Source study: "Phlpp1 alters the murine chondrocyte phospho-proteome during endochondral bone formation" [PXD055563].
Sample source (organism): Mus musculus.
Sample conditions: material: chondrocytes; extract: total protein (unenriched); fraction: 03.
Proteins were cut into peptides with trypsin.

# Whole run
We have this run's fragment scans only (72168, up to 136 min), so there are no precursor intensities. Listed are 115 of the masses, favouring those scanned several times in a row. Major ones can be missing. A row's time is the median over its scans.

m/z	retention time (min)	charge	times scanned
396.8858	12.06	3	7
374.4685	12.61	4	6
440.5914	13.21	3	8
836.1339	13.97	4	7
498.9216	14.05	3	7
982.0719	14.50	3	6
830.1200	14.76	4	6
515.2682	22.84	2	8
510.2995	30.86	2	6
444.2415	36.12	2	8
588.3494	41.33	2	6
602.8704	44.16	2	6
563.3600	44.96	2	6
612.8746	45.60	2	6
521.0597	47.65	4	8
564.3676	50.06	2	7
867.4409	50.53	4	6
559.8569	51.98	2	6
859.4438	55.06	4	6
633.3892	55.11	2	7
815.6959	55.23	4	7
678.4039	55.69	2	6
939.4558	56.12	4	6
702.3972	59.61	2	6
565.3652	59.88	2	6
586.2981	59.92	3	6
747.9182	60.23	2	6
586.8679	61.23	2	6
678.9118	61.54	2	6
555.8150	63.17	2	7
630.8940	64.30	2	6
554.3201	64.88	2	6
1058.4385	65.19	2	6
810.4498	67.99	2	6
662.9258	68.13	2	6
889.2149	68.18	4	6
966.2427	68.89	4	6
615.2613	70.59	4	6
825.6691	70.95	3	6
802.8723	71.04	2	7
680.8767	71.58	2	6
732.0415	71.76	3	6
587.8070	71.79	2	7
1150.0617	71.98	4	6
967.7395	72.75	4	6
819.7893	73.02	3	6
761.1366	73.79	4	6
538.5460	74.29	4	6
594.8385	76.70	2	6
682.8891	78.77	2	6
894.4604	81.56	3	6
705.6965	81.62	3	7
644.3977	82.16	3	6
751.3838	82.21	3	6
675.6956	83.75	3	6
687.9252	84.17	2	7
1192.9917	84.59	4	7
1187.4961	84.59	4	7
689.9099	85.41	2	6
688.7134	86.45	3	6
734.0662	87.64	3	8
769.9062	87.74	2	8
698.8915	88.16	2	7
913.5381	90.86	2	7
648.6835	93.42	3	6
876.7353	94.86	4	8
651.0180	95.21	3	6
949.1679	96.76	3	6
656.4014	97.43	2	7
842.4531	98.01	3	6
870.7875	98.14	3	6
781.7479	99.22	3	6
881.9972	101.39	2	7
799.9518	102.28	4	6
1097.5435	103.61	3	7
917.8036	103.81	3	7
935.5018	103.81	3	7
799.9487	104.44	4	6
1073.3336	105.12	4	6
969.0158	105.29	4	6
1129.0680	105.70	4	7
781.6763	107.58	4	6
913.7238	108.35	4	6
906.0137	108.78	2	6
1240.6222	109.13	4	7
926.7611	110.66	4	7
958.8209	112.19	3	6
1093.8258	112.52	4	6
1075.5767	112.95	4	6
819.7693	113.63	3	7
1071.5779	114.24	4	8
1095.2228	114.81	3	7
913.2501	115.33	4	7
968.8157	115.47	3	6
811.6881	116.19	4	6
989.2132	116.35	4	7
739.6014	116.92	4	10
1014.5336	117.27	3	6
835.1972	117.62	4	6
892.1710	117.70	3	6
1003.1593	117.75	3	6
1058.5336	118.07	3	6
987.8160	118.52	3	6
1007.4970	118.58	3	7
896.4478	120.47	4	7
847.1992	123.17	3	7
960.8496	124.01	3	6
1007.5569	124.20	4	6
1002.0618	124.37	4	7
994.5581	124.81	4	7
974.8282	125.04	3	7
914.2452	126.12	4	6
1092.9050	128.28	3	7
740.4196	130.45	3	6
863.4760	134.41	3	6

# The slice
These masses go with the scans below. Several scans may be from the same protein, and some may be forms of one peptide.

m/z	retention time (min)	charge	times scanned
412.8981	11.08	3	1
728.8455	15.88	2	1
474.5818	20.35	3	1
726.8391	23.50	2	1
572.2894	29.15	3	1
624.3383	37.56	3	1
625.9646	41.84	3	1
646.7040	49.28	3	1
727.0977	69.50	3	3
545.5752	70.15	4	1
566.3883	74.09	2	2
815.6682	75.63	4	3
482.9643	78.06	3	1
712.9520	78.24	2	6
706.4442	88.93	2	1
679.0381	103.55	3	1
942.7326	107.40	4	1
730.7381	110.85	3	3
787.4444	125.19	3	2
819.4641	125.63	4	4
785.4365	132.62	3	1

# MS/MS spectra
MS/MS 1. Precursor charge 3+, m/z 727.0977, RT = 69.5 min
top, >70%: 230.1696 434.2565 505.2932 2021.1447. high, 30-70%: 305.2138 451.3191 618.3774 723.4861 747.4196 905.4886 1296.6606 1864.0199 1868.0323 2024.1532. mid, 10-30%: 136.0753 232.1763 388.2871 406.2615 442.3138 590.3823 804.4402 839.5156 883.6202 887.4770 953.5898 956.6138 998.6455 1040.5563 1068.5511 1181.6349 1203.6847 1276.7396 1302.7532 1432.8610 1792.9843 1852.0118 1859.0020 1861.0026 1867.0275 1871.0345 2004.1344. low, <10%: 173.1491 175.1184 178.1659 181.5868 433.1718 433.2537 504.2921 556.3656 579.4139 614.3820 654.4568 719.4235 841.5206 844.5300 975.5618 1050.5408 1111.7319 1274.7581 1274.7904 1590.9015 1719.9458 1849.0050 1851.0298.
Potential peptides:
* [+304.2071]-EAIEGTYIDK[+304.2071]K[+304.2071] | confident
From: Small ribosomal subunit protein uS17 (Rps11, P62281)
Fragment ions: 136.08 imm Y; 305.21 cleaved tag; 406.26 a1; 434.26 b1; 442.31 y2^2; 451.32 y1; 505.29 b2; 556.37 y4^2; 590.38 a3; 618.38 b3; 719.42 a4; 747.42 b4; 804.44 b5; 883.62 y2; 887.48 b6-H2O; 905.49 b6; 998.65 y3; 1040.56 a7; 1050.54 b7-H2O; 1068.55 b7; 1111.73 y4; 1181.63 b8; 1274.79 y5; 1296.66 b9; 1432.86 y7

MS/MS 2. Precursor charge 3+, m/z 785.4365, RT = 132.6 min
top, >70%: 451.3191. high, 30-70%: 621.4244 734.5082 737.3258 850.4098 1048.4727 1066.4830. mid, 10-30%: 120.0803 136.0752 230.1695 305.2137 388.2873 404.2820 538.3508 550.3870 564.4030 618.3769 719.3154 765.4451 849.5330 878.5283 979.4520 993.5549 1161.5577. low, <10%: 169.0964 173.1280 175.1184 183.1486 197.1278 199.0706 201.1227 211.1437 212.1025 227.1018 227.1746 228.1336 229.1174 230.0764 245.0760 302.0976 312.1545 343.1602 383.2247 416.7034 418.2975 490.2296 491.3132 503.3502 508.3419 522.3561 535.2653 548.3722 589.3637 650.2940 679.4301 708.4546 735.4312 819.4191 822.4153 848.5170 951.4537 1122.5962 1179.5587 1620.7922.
Potential peptides:
* [+304.2071]-DDDSLESLLDNVIGLK[+304.2071] | confident
From: Protein virilizer homolog (Virma, A2AIV2)
Fragment ions: 173.13 int. SL-CO; 201.12 int. SL; 227.17 int. LL; 229.12 int. LD; 230.08 int. DN; 305.21 cleaved tag; 343.16 int. LDN; 451.32 y1; 535.27 b2; 564.40 y2; 621.42 y3; 650.29 b3; 719.32 b4-H2O; 734.51 y4; 737.33 b4; 822.42 a5; 850.41 b5; 951.45 a6; 979.45 b6; 1048.47 b7-H2O; 1066.48 b7; 1161.56 b8-H2O; 1179.56 b8; 1620.79 b12
Probably mixed in: [+304.2071]-VVDFIDEGVNIGLEVK[+304.2071], 3+, precursor 785.45. Ions: 503.35 b2; 550.39 y2; 618.38 b3; 679.43 y3; 765.45 b4; 849.53 y5; 878.53 b5; 993.55 b6; 1122.60 b7

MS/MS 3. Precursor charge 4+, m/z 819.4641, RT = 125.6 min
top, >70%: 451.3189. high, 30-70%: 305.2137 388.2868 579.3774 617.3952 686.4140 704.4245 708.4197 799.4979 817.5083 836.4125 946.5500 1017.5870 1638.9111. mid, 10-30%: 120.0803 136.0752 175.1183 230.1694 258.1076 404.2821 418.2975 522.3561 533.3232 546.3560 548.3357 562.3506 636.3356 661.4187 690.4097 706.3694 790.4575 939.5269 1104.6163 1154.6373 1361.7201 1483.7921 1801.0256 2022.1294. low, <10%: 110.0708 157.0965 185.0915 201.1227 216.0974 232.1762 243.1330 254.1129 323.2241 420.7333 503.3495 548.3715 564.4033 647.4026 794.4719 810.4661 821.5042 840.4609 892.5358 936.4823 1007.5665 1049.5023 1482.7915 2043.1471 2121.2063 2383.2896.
Potential peptides:
* [+304.2071]-LQASIEASQELDK[+304.2071]VFDAIEQK[+304.2071] | confident
From: Inverted formin-2 (Inf2, Q0GNC1)
Fragment ions: 120.08 imm F; 201.12 int. SI; 216.10 int. SQ; 243.13 int. IE; 258.11 int. QE; 305.21 cleaved tag; 418.30 b1; 451.32 y1; 546.36 b2; 548.34 int. DK[+304.2071]; 562.35 y2-NH3; 579.38 y2; 617.40 b3; 647.40 int. DK[+304.2071]V; 661.42 int. LDK[+304.2071]; 686.41 b4-H2O; 690.41 y3-H2O; 704.42 b4; 708.42 y3; 790.46 int. ELDK[+304.2071]; 794.47 int. DK[+304.2071]VF; 799.50 b5-H2O; 817.51 b5; 821.50 y4; 892.54 y5; 946.55 b6; 1007.57 y6; 1017.59 b7; 1104.62 b8; 1154.64 y7; 1361.72 b10; 1801.03 y10; 2022.13 b13; 2043.15 y12; 2121.21 b14; 2383.29 b16

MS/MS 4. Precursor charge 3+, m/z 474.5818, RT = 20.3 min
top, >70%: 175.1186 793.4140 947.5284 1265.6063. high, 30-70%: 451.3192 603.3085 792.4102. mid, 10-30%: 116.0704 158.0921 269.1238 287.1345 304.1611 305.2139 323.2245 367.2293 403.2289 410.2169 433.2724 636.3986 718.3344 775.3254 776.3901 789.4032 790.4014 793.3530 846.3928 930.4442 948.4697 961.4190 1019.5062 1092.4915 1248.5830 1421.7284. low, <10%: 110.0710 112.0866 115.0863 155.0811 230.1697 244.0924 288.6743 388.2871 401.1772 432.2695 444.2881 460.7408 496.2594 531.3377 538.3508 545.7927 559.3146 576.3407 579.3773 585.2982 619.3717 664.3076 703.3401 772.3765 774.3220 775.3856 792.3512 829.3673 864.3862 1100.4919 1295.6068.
Potential peptides:
* [+304.2071]-RDQDEAVER | confident
From: Isoform C of Ras association domain-containing protein 1 (Rassf1, Q99MK9-2)
Fragment ions: 112.09 imm R-NH3; 158.09 y1-NH3; 175.12 y1; 287.13 y2-NH3; 288.67 b2^2; 304.16 y2; 305.21 cleaved tag; 403.23 y3; 410.22 b4^2; 559.31 b2-NH3; 576.34 b2; 585.30 y5-H2O; 603.31 y5; 718.33 y6; 829.37 y7-NH3; 846.39 y7; 948.47 b5; 961.42 y8; 1019.51 b6; 1421.73 precursor

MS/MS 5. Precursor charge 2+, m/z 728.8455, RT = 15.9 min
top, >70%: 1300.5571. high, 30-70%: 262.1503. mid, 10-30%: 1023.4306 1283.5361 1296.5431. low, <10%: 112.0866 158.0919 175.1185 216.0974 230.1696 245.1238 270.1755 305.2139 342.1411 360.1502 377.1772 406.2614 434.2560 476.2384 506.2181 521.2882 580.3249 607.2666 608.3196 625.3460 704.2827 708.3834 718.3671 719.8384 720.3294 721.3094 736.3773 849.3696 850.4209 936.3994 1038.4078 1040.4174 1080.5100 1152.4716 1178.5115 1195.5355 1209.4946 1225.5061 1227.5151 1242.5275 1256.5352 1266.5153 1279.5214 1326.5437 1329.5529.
Potential peptides:
* [+304.2071]-ESSQNTEDSR | confident
From: Replication factor C subunit 1 (Rfc1, P35601)
Fragment ions: 112.09 imm R-NH3; 158.09 y1-NH3; 175.12 y1; 216.10 int. SQ; 245.12 y2-NH3; 262.15 y2; 305.21 cleaved tag; 360.15 y3-NH3; 377.18 y3; 406.26 a1; 434.26 b1; 506.22 y4; 521.29 b2; 580.32 a3; 607.27 y5; 608.32 b3; 704.28 y6-NH3; 708.38 a4; 718.37 b4-H2O; 719.84 precursor-H2O^2; 720.33 precursor-NH3^2; 721.31 y6; 736.38 b4; 849.37 y7; 850.42 b5; 936.40 y8; 1023.43 y9; 1080.51 b7; 1178.51 b8-NH3; 1195.54 b8

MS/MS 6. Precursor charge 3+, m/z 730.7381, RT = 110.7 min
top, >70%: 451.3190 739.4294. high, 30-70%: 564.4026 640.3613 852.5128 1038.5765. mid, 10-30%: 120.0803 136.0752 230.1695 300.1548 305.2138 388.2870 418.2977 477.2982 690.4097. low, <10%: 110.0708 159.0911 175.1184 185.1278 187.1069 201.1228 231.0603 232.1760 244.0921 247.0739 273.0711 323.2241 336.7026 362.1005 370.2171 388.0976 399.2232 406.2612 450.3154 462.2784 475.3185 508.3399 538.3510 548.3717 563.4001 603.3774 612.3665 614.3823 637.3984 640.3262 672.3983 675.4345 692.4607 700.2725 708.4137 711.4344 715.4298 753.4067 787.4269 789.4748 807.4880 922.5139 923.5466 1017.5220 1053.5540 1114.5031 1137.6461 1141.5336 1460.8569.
Potential peptides:
* [+304.2071]-TAYVLADVMDDQLK[+304.2071] | confident
From: Protein virilizer homolog (Virma, A2AIV2)
Fragment ions: 136.08 imm Y; 185.13 int. LA; 231.06 int. DD; 244.09 int. DQ; 247.07 int. MD; 300.15 int. LAD; 305.21 cleaved tag; 362.10 int. MDD; 399.22 int. VLAD; 406.26 b1; 451.32 y1; 477.30 b2; 564.40 y2; 612.37 a3; 640.36 b3; 675.43 y3-NH3; 692.46 y3; 711.43 a4; 739.43 b4; 789.47 y4-H2O; 807.49 y4; 852.51 b5; 922.51 y5; 923.55 b6; 1038.58 b7; 1053.55 y6; 1137.65 b8

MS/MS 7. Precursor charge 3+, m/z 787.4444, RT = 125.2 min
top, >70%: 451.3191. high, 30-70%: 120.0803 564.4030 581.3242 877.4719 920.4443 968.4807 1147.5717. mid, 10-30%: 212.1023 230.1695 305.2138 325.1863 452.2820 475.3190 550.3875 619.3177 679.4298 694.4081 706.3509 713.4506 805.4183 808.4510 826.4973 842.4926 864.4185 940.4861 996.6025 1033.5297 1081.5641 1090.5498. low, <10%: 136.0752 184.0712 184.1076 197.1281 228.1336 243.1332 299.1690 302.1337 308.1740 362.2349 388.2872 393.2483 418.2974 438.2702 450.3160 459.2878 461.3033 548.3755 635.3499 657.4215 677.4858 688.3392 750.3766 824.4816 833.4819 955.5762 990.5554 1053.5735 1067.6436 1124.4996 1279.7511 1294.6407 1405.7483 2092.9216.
Potential peptides:
* [+304.2071]-FEINC[+57.0215]IPNLIEYVK[+304.2071] | confident
From: Protein virilizer homolog (Virma, A2AIV2)
Fragment ions: 120.08 imm F; 136.08 imm Y; 184.11 int. PN-CO; 212.10 int. PN; 228.13 int. IN; 243.13 int. EI; 305.21 cleaved tag; 325.19 int. IPN; 438.27 int. IPNL; 451.32 y1; 452.28 b1; 550.39 y2; 581.32 b2; 694.41 b3; 713.45 y3; 808.45 b4; 824.48 y4-H2O; 842.49 y4; 940.49 a5; 955.58 y5; 968.48 b5; 1053.57 a6; 1081.56 b6; 1279.75 y8; 1405.75 b9

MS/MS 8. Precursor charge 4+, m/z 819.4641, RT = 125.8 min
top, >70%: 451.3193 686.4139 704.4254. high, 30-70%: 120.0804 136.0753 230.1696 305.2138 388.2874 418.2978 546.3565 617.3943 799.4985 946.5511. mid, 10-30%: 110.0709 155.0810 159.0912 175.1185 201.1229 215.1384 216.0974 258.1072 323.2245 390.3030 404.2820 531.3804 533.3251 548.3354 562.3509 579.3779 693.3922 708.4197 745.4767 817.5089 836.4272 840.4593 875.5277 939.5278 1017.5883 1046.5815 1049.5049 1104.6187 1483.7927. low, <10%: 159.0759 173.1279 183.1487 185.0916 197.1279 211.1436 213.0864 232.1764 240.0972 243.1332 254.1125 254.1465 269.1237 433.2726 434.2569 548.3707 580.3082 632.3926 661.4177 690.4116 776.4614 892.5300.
The same precursor as scan 3 and at about the same time. Recurring here: that scan's b4, b5, b6, b7, b8, y1, y2 and y3.
Potential peptides:
* [+304.2071]-LQASIEASQELDK[+304.2071]VFDAIEQK[+304.2071] | confident
From: Inverted formin-2 (Inf2, Q0GNC1)
Fragment ions: 120.08 imm F; 159.08 int. AS; 173.13 int. SI-CO; 201.12 int. SI; 215.14 int. IE-CO; 216.10 int. SQ; 240.10 int. QE-H2O; 243.13 int. IE; 258.11 int. QE; 305.21 cleaved tag; 390.30 a1; 418.30 b1; 451.32 y1; 546.36 b2; 548.34 int. DK[+304.2071]; 562.35 y2-NH3; 579.38 y2; 617.39 b3; 661.42 int. LDK[+304.2071]; 686.41 b4-H2O; 690.41 y3-H2O; 704.43 b4; 708.42 y3; 799.50 b5-H2O; 817.51 b5; 946.55 b6; 1017.59 b7; 1104.62 b8

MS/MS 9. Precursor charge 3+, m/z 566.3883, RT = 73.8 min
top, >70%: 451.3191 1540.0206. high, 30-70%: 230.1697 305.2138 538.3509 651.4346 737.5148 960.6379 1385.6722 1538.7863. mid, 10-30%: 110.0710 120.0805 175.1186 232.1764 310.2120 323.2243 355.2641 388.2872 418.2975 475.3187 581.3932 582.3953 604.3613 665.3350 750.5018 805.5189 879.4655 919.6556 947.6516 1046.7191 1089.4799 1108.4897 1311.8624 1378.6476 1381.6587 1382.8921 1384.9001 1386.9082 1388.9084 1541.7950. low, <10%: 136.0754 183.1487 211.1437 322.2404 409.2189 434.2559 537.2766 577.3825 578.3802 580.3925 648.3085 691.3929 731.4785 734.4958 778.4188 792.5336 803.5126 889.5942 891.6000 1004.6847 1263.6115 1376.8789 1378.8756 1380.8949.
Potential peptides:
* [+304.2071]-K[+304.2071]PLVLSK[+304.2071] | confident
From: SURP and G-patch domain-containing protein 1 (Sugp1, Q8CH02)
Fragment ions: 305.21 cleaved tag; 310.21 int. PLV; 451.32 y1; 538.35 y2; 651.43 y3; 737.51 b1; 750.50 y4; 919.66 a3; 947.65 b3; 960.64 y6; 1046.72 b4

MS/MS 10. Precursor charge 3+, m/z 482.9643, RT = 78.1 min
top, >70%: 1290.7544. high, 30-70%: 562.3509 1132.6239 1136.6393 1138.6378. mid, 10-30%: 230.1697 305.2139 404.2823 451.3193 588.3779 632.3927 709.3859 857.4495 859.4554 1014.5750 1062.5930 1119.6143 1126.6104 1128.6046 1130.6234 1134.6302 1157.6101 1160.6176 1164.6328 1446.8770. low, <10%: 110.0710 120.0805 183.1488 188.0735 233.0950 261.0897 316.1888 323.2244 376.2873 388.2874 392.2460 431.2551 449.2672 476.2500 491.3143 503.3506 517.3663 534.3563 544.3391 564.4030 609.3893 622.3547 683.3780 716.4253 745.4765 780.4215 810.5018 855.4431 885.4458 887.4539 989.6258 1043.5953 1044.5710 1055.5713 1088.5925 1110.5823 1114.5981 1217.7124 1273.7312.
Potential peptides:
* [+304.2071]-VLLGETGK[+304.2071] and a sodium ion in place of a proton (+21.982 Da), position not fixed by the fragments | unlikely
* [+304.2071]-SGLTGYIK[+304.2071] | unlikely
The evidence is split between these peptides.
From: Small ribosomal subunit protein uS17 (Rps11, P62281), if the peptide is right
Fragment ions for the leading candidate: 305.21 cleaved tag; 376.29 a1; 404.28 b1; 451.32 y1; 491.31 y2-NH3; 517.37 b2; 609.39 y3; 1043.60 y7; 1446.88 precursor

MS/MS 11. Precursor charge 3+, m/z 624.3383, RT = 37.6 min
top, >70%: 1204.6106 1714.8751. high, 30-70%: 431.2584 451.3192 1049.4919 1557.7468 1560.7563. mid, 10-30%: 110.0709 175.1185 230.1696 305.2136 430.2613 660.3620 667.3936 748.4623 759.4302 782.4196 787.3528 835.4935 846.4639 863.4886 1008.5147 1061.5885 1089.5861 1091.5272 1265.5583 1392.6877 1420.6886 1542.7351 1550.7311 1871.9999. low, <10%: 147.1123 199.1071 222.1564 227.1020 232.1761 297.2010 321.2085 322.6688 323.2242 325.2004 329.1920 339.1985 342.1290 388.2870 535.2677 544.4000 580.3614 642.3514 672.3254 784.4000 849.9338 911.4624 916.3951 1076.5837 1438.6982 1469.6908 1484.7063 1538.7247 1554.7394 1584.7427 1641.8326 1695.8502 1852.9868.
Potential peptides:
* [+304.2071]-RESVSPEDSEK[+304.2071] | confident
From: Replication factor C subunit 1 (Rfc1, P35601)
Fragment ions: 305.21 cleaved tag; 339.20 b3^2; 342.13 int. PED; 451.32 y1; 580.36 y2; 660.36 b3-NH3; 667.39 y3; 759.43 b4-NH3; 782.42 y4; 835.49 a5; 846.46 b5-NH3; 863.49 b5; 911.46 y5; 1008.51 y6; 1061.59 a7; 1089.59 b7; 1204.61 b8; 1392.69 y10-H2O; 1420.69 b10

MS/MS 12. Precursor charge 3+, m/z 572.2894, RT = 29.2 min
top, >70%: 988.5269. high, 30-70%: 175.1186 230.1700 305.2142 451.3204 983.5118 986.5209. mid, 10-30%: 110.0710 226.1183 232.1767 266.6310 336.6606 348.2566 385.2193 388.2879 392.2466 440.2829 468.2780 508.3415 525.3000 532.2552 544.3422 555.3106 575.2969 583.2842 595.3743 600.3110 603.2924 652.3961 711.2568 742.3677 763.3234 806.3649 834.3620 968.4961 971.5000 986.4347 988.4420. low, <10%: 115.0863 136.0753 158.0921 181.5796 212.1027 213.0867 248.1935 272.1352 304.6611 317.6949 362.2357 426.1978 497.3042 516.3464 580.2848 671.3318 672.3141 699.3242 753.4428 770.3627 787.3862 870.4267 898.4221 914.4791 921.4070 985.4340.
Potential peptides:
* RDLM[+15.9949]AC[+57.0215]AQTGSGK[+304.2071] | confident
From: ATP-dependent RNA helicase DDX3X (Ddx3x, Q62167) (or a close relative)
Fragment ions: 266.63 b4^2; 272.14 b2; 305.21 cleaved tag; 317.69 y4-H2O^2; 385.22 b3; 451.32 y1; 508.34 y2; 532.26 b4; 575.30 a5; 595.37 y3; 603.29 b5; 652.40 y4; 699.32 b6-CH4SO; 753.44 y5; 763.32 b6; 770.36 b7-CH4SO; 806.36 a7; 834.36 b7; 898.42 b8-CH4SO

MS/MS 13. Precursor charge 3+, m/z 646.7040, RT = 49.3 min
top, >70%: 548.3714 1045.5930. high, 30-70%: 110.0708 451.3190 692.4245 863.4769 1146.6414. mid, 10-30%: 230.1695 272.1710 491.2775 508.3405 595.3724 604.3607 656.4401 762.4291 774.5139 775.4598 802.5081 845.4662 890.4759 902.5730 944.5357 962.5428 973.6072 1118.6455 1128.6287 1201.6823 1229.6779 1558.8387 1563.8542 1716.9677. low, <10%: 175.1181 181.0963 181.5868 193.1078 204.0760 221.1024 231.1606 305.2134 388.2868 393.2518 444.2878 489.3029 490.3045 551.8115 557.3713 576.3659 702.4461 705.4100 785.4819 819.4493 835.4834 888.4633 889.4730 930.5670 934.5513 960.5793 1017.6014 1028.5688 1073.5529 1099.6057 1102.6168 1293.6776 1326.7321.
Potential peptides:
* [+304.2071]-RIVEQDTM[+15.9949]PPK[+304.2071] | confident
From: ATP-dependent RNA helicase DDX3X (Ddx3x, Q62167) (or a close relative)
Fragment ions: 231.16 b1^2; 305.21 cleaved tag; 451.32 y1; 548.37 y2; 557.37 b2-NH3; 656.44 b3-NH3; 774.51 a4; 785.48 b4-NH3; 802.51 b4; 902.57 a5; 930.57 b5; 944.54 y6-CH4SO; 1017.60 a6; 1028.57 b6-NH3; 1045.59 b6; 1118.65 a7; 1128.63 b7-H2O; 1146.64 b7; 1229.68 b8-CH4SO; 1293.68 b8; 1326.73 b9-CH4SO
Probably mixed in: [+304.2071]-GEITGTVHM[+15.9949]PSGK[+304.2071], 3+, precursor 646.69. Ions: 491.28 b2; 508.34 y2; 595.37 y3; 604.36 b3; 692.42 y4; 705.41 b4; 762.43 b5; 863.48 b6; 962.54 b7; 1099.61 b8

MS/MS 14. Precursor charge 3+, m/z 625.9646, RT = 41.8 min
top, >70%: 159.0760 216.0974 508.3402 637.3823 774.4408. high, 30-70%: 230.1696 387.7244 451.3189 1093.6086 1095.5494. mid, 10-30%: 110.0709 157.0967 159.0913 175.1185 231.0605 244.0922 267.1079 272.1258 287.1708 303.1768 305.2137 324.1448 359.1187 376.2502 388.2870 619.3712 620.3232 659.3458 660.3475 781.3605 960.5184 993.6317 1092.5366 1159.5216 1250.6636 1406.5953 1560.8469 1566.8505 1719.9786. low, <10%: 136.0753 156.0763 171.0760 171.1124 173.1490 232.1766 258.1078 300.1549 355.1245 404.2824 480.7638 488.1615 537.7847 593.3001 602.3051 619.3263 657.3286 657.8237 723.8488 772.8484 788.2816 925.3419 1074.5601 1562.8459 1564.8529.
Potential peptides:
* SAGVDDQENWHEGK[+304.2071] | confident
From: Cytosol aminopeptidase (Lap3, Q9CPY7)
Fragment ions: 110.07 imm H; 157.10 int. GV; 159.08 b2; 159.09 imm W; 216.10 b3; 231.06 int. DD; 244.09 int. DQ; 258.11 int. QE; 267.11 int. HE; 272.13 int. GVD; 305.21 cleaved tag; 324.14 int. WH; 359.12 int. DDQ; 387.72 y4^2; 451.32 y1; 480.76 y5^2; 488.16 int. DDQE; 508.34 y2; 537.78 y6^2; 593.30 y7-H2O^2; 602.31 y7^2; 619.37 y3-H2O; 637.38 y3; 657.33 y8-H2O^2; 657.82 y8-NH3^2; 723.85 y9^2; 772.85 y10-NH3^2; 774.44 y4; 781.36 y10^2; 960.52 y5; 1074.56 y6

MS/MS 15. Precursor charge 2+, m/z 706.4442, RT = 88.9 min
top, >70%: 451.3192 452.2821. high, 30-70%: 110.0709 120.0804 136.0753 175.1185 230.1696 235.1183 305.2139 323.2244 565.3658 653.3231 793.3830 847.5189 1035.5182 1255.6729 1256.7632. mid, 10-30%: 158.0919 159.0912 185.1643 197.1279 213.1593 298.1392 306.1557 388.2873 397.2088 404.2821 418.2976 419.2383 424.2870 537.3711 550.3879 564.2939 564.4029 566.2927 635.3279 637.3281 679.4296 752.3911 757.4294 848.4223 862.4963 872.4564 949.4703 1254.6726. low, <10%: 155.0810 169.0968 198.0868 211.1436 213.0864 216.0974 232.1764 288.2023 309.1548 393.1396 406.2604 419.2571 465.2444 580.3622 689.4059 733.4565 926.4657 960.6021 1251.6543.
Potential peptides:
* [+304.2071]-FLPAEVK[+304.2071] | probable
From: Protein Wiz (Wiz, O88286) (or a close relative)
Fragment ions: 120.08 imm F; 298.14 int. PAE; 305.21 cleaved tag; 397.21 int. PAEV; 424.29 a1; 451.32 y1; 452.28 b1; 537.37 a2; 550.39 y2; 565.37 b2; 679.43 y3; 733.46 b4; 847.52 y5; 862.50 b5; 960.60 y6

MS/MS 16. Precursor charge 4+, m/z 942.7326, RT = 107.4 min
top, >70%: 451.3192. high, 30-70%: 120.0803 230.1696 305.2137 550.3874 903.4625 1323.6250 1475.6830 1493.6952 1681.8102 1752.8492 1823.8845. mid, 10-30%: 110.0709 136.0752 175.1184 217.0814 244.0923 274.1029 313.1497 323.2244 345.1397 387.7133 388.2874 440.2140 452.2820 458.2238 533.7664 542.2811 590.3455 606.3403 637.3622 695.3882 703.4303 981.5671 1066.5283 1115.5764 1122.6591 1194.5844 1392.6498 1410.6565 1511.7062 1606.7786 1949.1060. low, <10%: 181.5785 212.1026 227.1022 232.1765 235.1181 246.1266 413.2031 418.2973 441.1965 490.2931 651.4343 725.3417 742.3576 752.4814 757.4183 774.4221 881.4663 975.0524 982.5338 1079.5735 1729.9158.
Potential peptides:
* [+304.2071]-GQFHEYQESTIGAAFLTQTVC[+57.0215]LDDTTVK[+304.2071] | confident
From: Ras-related protein Rab-5C (Rab5c, P35278)
Fragment ions: 110.07 imm H; 120.08 imm F; 136.08 imm Y; 217.08 int. ES; 305.21 cleaved tag; 345.14 int. QES; 387.71 b4^2; 451.32 y1; 490.29 b2; 533.77 b6^2; 550.39 y2; 637.36 b3; 651.43 y3; 752.48 y4; 774.42 b4; 903.46 b5; 982.53 y6; 1066.53 b6; 1194.58 b7; 1323.63 b8; 1392.65 b9-H2O; 1410.66 b9; 1493.70 b10-H2O; 1511.71 b10; 1606.78 b11-H2O; 1681.81 b12; 1752.85 b13; 1823.88 b14

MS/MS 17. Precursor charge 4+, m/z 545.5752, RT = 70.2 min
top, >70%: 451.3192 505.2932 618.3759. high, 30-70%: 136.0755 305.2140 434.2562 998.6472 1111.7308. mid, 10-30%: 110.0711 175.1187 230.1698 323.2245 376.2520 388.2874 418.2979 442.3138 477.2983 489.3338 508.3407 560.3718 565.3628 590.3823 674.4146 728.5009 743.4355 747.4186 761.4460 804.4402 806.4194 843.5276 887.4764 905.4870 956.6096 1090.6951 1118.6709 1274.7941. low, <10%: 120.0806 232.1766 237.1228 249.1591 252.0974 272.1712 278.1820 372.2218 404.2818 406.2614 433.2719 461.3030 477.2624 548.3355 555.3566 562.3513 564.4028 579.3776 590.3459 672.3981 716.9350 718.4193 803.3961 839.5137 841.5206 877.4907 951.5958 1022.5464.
The same neutral mass as scan 1, in a different charge state. Shared peaks include scan 1's b4, b5, b6, y1, y2^2, y3, y4 and y5.
Potential peptides:
* [+304.2071]-EAIEGTYIDK[+304.2071]K[+304.2071] | confident
From: Small ribosomal subunit protein uS17 (Rps11, P62281)
Fragment ions: 136.08 imm Y; 305.21 cleaved tag; 406.26 a1; 434.26 b1; 442.31 y2^2; 451.32 y1; 477.30 a2; 505.29 b2; 548.34 int. DK[+304.2071]; 590.38 a3; 618.38 b3; 716.94 y7^2; 747.42 b4; 804.44 b5; 877.49 a6; 887.48 b6-H2O; 905.49 b6; 998.65 y3; 1111.73 y4; 1274.79 y5

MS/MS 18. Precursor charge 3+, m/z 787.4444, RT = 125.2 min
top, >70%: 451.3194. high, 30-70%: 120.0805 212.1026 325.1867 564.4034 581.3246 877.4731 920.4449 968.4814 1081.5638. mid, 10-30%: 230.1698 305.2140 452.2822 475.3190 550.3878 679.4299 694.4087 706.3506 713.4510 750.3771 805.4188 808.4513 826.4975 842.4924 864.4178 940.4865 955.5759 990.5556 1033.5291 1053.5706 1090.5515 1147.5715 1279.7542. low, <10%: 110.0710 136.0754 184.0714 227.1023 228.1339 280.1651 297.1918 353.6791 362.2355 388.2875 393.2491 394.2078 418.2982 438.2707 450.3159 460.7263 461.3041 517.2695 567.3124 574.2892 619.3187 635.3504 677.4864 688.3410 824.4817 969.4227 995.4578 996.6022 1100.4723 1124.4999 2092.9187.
The same precursor as scan 7 and at about the same time. Recurring here: scan 7's b5, b6, y1, y2, y3, y4, y5 and y8.
Potential peptides:
* [+304.2071]-FEINC[+57.0215]IPNLIEYVK[+304.2071] | confident
From: Protein virilizer homolog (Virma, A2AIV2)
Fragment ions: 120.08 imm F; 136.08 imm Y; 212.10 int. PN; 228.13 int. IN; 305.21 cleaved tag; 325.19 int. IPN; 438.27 int. IPNL; 451.32 y1; 452.28 b1; 550.39 y2; 567.31 int. PNLIE; 581.32 b2; 694.41 b3; 713.45 y3; 808.45 b4; 824.48 y4-H2O; 842.49 y4; 940.49 a5; 955.58 y5; 968.48 b5; 1053.57 a6; 1081.56 b6; 1279.75 y8

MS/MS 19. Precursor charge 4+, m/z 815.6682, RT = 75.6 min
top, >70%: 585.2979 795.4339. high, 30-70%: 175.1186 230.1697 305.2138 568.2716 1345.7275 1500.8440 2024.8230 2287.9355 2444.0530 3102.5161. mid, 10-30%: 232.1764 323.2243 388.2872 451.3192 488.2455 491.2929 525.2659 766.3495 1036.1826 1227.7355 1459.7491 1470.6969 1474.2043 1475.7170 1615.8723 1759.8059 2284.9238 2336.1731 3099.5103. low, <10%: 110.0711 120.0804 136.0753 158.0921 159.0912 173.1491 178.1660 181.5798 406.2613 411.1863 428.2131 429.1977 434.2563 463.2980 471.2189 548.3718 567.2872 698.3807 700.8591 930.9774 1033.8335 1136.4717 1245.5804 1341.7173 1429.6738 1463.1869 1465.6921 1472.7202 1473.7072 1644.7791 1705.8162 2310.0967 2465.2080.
Potential peptides:
* [+304.2071]-WC[+57.0215]DK[+304.2071]SDEDDWSK[+304.2071]PLPPSER | confident
From: ATP-dependent RNA helicase DDX3X (Ddx3x, Q62167)
Fragment ions: 158.09 y1-NH3; 159.09 imm W; 175.12 y1; 305.21 cleaved tag; 411.19 int. PPSE; 463.30 a1; 471.22 y4-NH3; 488.25 y4; 491.29 b1; 567.29 y5-H2O; 568.27 y5-NH3; 585.30 y5; 698.38 y6; 700.86 b6^2; 766.35 b3; 795.43 y7; 1227.74 y8; 1500.84 y10; 1615.87 y11; 1644.78 b8; 1759.81 b9; 2465.21 b12

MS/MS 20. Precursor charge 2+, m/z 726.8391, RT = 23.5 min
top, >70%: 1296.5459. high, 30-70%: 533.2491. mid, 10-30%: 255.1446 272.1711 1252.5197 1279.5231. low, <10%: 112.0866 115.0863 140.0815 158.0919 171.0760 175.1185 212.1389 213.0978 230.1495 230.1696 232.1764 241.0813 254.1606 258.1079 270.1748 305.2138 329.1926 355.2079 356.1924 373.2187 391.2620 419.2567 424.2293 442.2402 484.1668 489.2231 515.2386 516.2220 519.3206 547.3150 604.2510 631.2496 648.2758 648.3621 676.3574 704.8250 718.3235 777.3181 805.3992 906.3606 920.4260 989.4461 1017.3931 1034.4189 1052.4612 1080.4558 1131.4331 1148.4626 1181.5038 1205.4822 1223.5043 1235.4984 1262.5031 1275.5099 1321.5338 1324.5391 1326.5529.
Potential peptides:
* [+304.2071]-NQEEDC[+57.0215]TPR | confident
From: NEDD4 family-interacting protein 2 (Ndfip2, Q91ZP6)
Fragment ions: 112.09 imm R-NH3; 158.09 y1-NH3; 175.12 y1; 254.16 y2-H2O; 255.14 y2-NH3; 258.11 int. QE; 272.17 y2; 305.21 cleaved tag; 355.21 y3-H2O; 356.19 y3-NH3; 373.22 y3; 391.26 a1; 419.26 b1; 515.24 y4-H2O; 516.22 y4-NH3; 519.32 a2; 533.25 y4; 547.32 b2; 631.25 y5-NH3; 648.28 y5; 648.36 a3; 676.36 b3; 718.32 precursor-NH3^2; 777.32 y6; 805.40 b4; 906.36 y7; 920.43 b5; 1017.39 y8-NH3; 1034.42 y8; 1052.46 a6; 1080.46 b6; 1181.50 b7

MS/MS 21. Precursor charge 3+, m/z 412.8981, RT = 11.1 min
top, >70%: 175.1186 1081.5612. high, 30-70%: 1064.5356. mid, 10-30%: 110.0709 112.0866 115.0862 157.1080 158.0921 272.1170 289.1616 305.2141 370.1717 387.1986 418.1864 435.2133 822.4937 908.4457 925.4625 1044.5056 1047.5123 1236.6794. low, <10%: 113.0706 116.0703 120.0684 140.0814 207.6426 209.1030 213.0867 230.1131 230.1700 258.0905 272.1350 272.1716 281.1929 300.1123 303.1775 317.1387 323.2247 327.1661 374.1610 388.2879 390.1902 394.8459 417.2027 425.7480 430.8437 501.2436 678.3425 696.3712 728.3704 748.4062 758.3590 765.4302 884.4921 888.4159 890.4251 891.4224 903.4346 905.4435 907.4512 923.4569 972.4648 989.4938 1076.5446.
Potential peptides:
* RC[+57.0215]TK[+304.2071]PDR | probable
From: Protein transport protein Sec61 subunit gamma (Sec61g, P60060)
Fragment ions: 112.09 imm R-NH3; 157.11 y1-H2O; 158.09 y1-NH3; 175.12 y1; 272.14 y2-H2O; 300.11 b2-NH3; 305.21 cleaved tag; 317.14 b2; 370.17 y3-NH3; 387.20 y3; 390.19 a3; 418.19 b3; 425.75 b4^2; 1236.68 precursor

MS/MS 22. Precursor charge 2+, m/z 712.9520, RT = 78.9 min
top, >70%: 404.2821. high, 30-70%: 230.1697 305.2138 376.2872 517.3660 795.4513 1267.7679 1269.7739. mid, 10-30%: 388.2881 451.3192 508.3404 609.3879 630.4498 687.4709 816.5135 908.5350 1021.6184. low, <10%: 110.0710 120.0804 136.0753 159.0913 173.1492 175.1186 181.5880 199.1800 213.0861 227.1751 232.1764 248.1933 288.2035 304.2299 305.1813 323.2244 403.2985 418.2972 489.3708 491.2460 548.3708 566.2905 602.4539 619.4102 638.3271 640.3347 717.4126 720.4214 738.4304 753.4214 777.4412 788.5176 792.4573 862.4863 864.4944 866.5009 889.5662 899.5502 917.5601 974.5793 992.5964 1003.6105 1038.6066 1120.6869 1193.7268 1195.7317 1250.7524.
Potential peptides:
* [+304.2071]-VLLGETGK[+304.2071] | confident
From: Small ribosomal subunit protein uS17 (Rps11, P62281)
Fragment ions: 199.18 int. LL-CO; 227.18 int. LL; 305.21 cleaved tag; 376.29 a1; 404.28 b1; 451.32 y1; 489.37 a2; 508.34 y2; 517.37 b2; 602.45 a3; 609.39 y3; 630.45 b3; 687.47 b4; 720.42 y4-H2O; 738.43 y4; 777.44 y5-H2O; 788.52 a5; 795.45 y5; 816.51 b5; 889.57 a6; 899.55 b6-H2O; 908.54 y6; 917.56 b6; 974.58 b7; 1003.61 y7-H2O; 1021.62 y7

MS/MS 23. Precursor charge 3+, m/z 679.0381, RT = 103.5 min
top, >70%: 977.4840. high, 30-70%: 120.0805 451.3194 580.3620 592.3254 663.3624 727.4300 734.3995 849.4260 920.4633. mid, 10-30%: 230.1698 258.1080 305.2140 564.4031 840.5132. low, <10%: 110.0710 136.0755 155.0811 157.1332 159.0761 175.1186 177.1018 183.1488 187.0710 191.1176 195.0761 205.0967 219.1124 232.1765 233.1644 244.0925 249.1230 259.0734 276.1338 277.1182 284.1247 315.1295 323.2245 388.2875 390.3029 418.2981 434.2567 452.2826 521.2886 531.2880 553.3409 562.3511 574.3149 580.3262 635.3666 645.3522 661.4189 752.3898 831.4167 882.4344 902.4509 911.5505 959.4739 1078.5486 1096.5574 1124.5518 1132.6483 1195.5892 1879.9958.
Potential peptides:
* [+304.2071]-ESAAADAGFALFEK[+304.2071] | confident
From: RNA-binding protein 5 (Rbm5, Q91YE7)
Fragment ions: 120.08 imm F; 159.08 int. SA; 177.10 int. GF-CO; 187.07 int. AD; 191.12 int. FA-CO; 205.10 int. GF; 219.11 int. FA; 244.09 int. DAG; 249.12 int. FE-CO; 258.11 int. AAD; 276.13 int. AGF; 277.12 int. FE; 305.21 cleaved tag; 315.13 int. ADAG; 434.26 b1; 451.32 y1; 521.29 b2; 562.35 y2-H2O; 574.31 b3-H2O; 580.36 y2; 592.33 b3; 635.37 a4; 645.35 b4-H2O; 663.36 b4; 727.43 y3; 734.40 b5; 831.42 b6-H2O; 840.51 y4; 849.43 b6; 902.45 b7-H2O; 911.55 y5; 920.46 b7; 959.47 b8-H2O; 977.48 b8; 1096.56 a9; 1124.55 b9; 1195.59 b10

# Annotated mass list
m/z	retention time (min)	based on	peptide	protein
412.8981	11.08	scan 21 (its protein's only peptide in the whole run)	RC[+57.0215]TK[+304.2071]PDR	Sec61g (rests on one peptide)
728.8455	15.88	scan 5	[+304.2071]-ESSQNTEDSR	Rfc1
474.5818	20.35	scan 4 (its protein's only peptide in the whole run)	[+304.2071]-RDQDEAVER	Rassf1 (rests on one peptide)
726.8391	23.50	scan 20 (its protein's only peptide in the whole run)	[+304.2071]-NQEEDC[+57.0215]TPR	Ndfip2 (rests on one peptide)
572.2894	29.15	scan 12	RDLM[+15.9949]AC[+57.0215]AQTGSGK[+304.2071]	Ddx3x (or a close relative)
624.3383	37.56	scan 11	[+304.2071]-RESVSPEDSEK[+304.2071]	Rfc1
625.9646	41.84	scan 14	SAGVDDQENWHEGK[+304.2071]	Lap3
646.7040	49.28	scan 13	[+304.2071]-RIVEQDTM[+15.9949]PPK[+304.2071]	Ddx3x (or a close relative)
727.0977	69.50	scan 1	[+304.2071]-EAIEGTYIDK[+304.2071]K[+304.2071]	Rps11
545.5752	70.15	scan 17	[+304.2071]-EAIEGTYIDK[+304.2071]K[+304.2071]	Rps11
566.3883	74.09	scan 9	[+304.2071]-K[+304.2071]PLVLSK[+304.2071]	Sugp1
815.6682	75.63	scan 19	[+304.2071]-WC[+57.0215]DK[+304.2071]SDEDDWSK[+304.2071]PLPPSER	Ddx3x
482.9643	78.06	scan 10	[+304.2071]-VLLGETGK[+304.2071] and a sodium ion in place of a proton (+21.982 Da), position not fixed by the fragments (only a guess)	Rps11, if the peptide is right
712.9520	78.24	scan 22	[+304.2071]-VLLGETGK[+304.2071]	Rps11
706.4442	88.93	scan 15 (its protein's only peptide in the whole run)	[+304.2071]-FLPAEVK[+304.2071]	Wiz (or a close relative) (rests on one peptide)
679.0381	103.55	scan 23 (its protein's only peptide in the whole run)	[+304.2071]-ESAAADAGFALFEK[+304.2071]	Rbm5 (rests on one peptide)
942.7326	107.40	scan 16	[+304.2071]-GQFHEYQESTIGAAFLTQTVC[+57.0215]LDDTTVK[+304.2071]	Rab5c
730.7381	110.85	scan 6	[+304.2071]-TAYVLADVMDDQLK[+304.2071]	Virma
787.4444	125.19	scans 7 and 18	[+304.2071]-FEINC[+57.0215]IPNLIEYVK[+304.2071]	Virma
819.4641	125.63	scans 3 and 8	[+304.2071]-LQASIEASQELDK[+304.2071]VFDAIEQK[+304.2071]	Inf2
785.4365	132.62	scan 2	[+304.2071]-DDDSLESLLDNVIGLK[+304.2071]	Virma

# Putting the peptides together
- Scans 1, 17 and 22: 2 peptides of Small ribosomal subunit protein uS17 (Rps11, P62281). These scans cover residues 23-30 and 49-59 of its 158 residues. Scan 10 may belong here too.
- Scans 2, 6, 7 and 18: 3 peptides of Protein virilizer homolog (Virma, A2AIV2). These scans cover residues 902-915, 1465-1480 and 1515-1528 of its 1811 residues.
- Scans 5 and 11: 2 peptides of Replication factor C subunit 1 (Rfc1, P35601). These scans cover residues 187-196 and 361-371 of its 1131 residues.
- Scans 12, 13 and 19: 3 peptides of ATP-dependent RNA helicase DDX3X (Ddx3x, Q62167). These scans cover residues 127-145, 218-230 and 363-373 of its 662 residues. 2 of the peptides could also come from a close relative.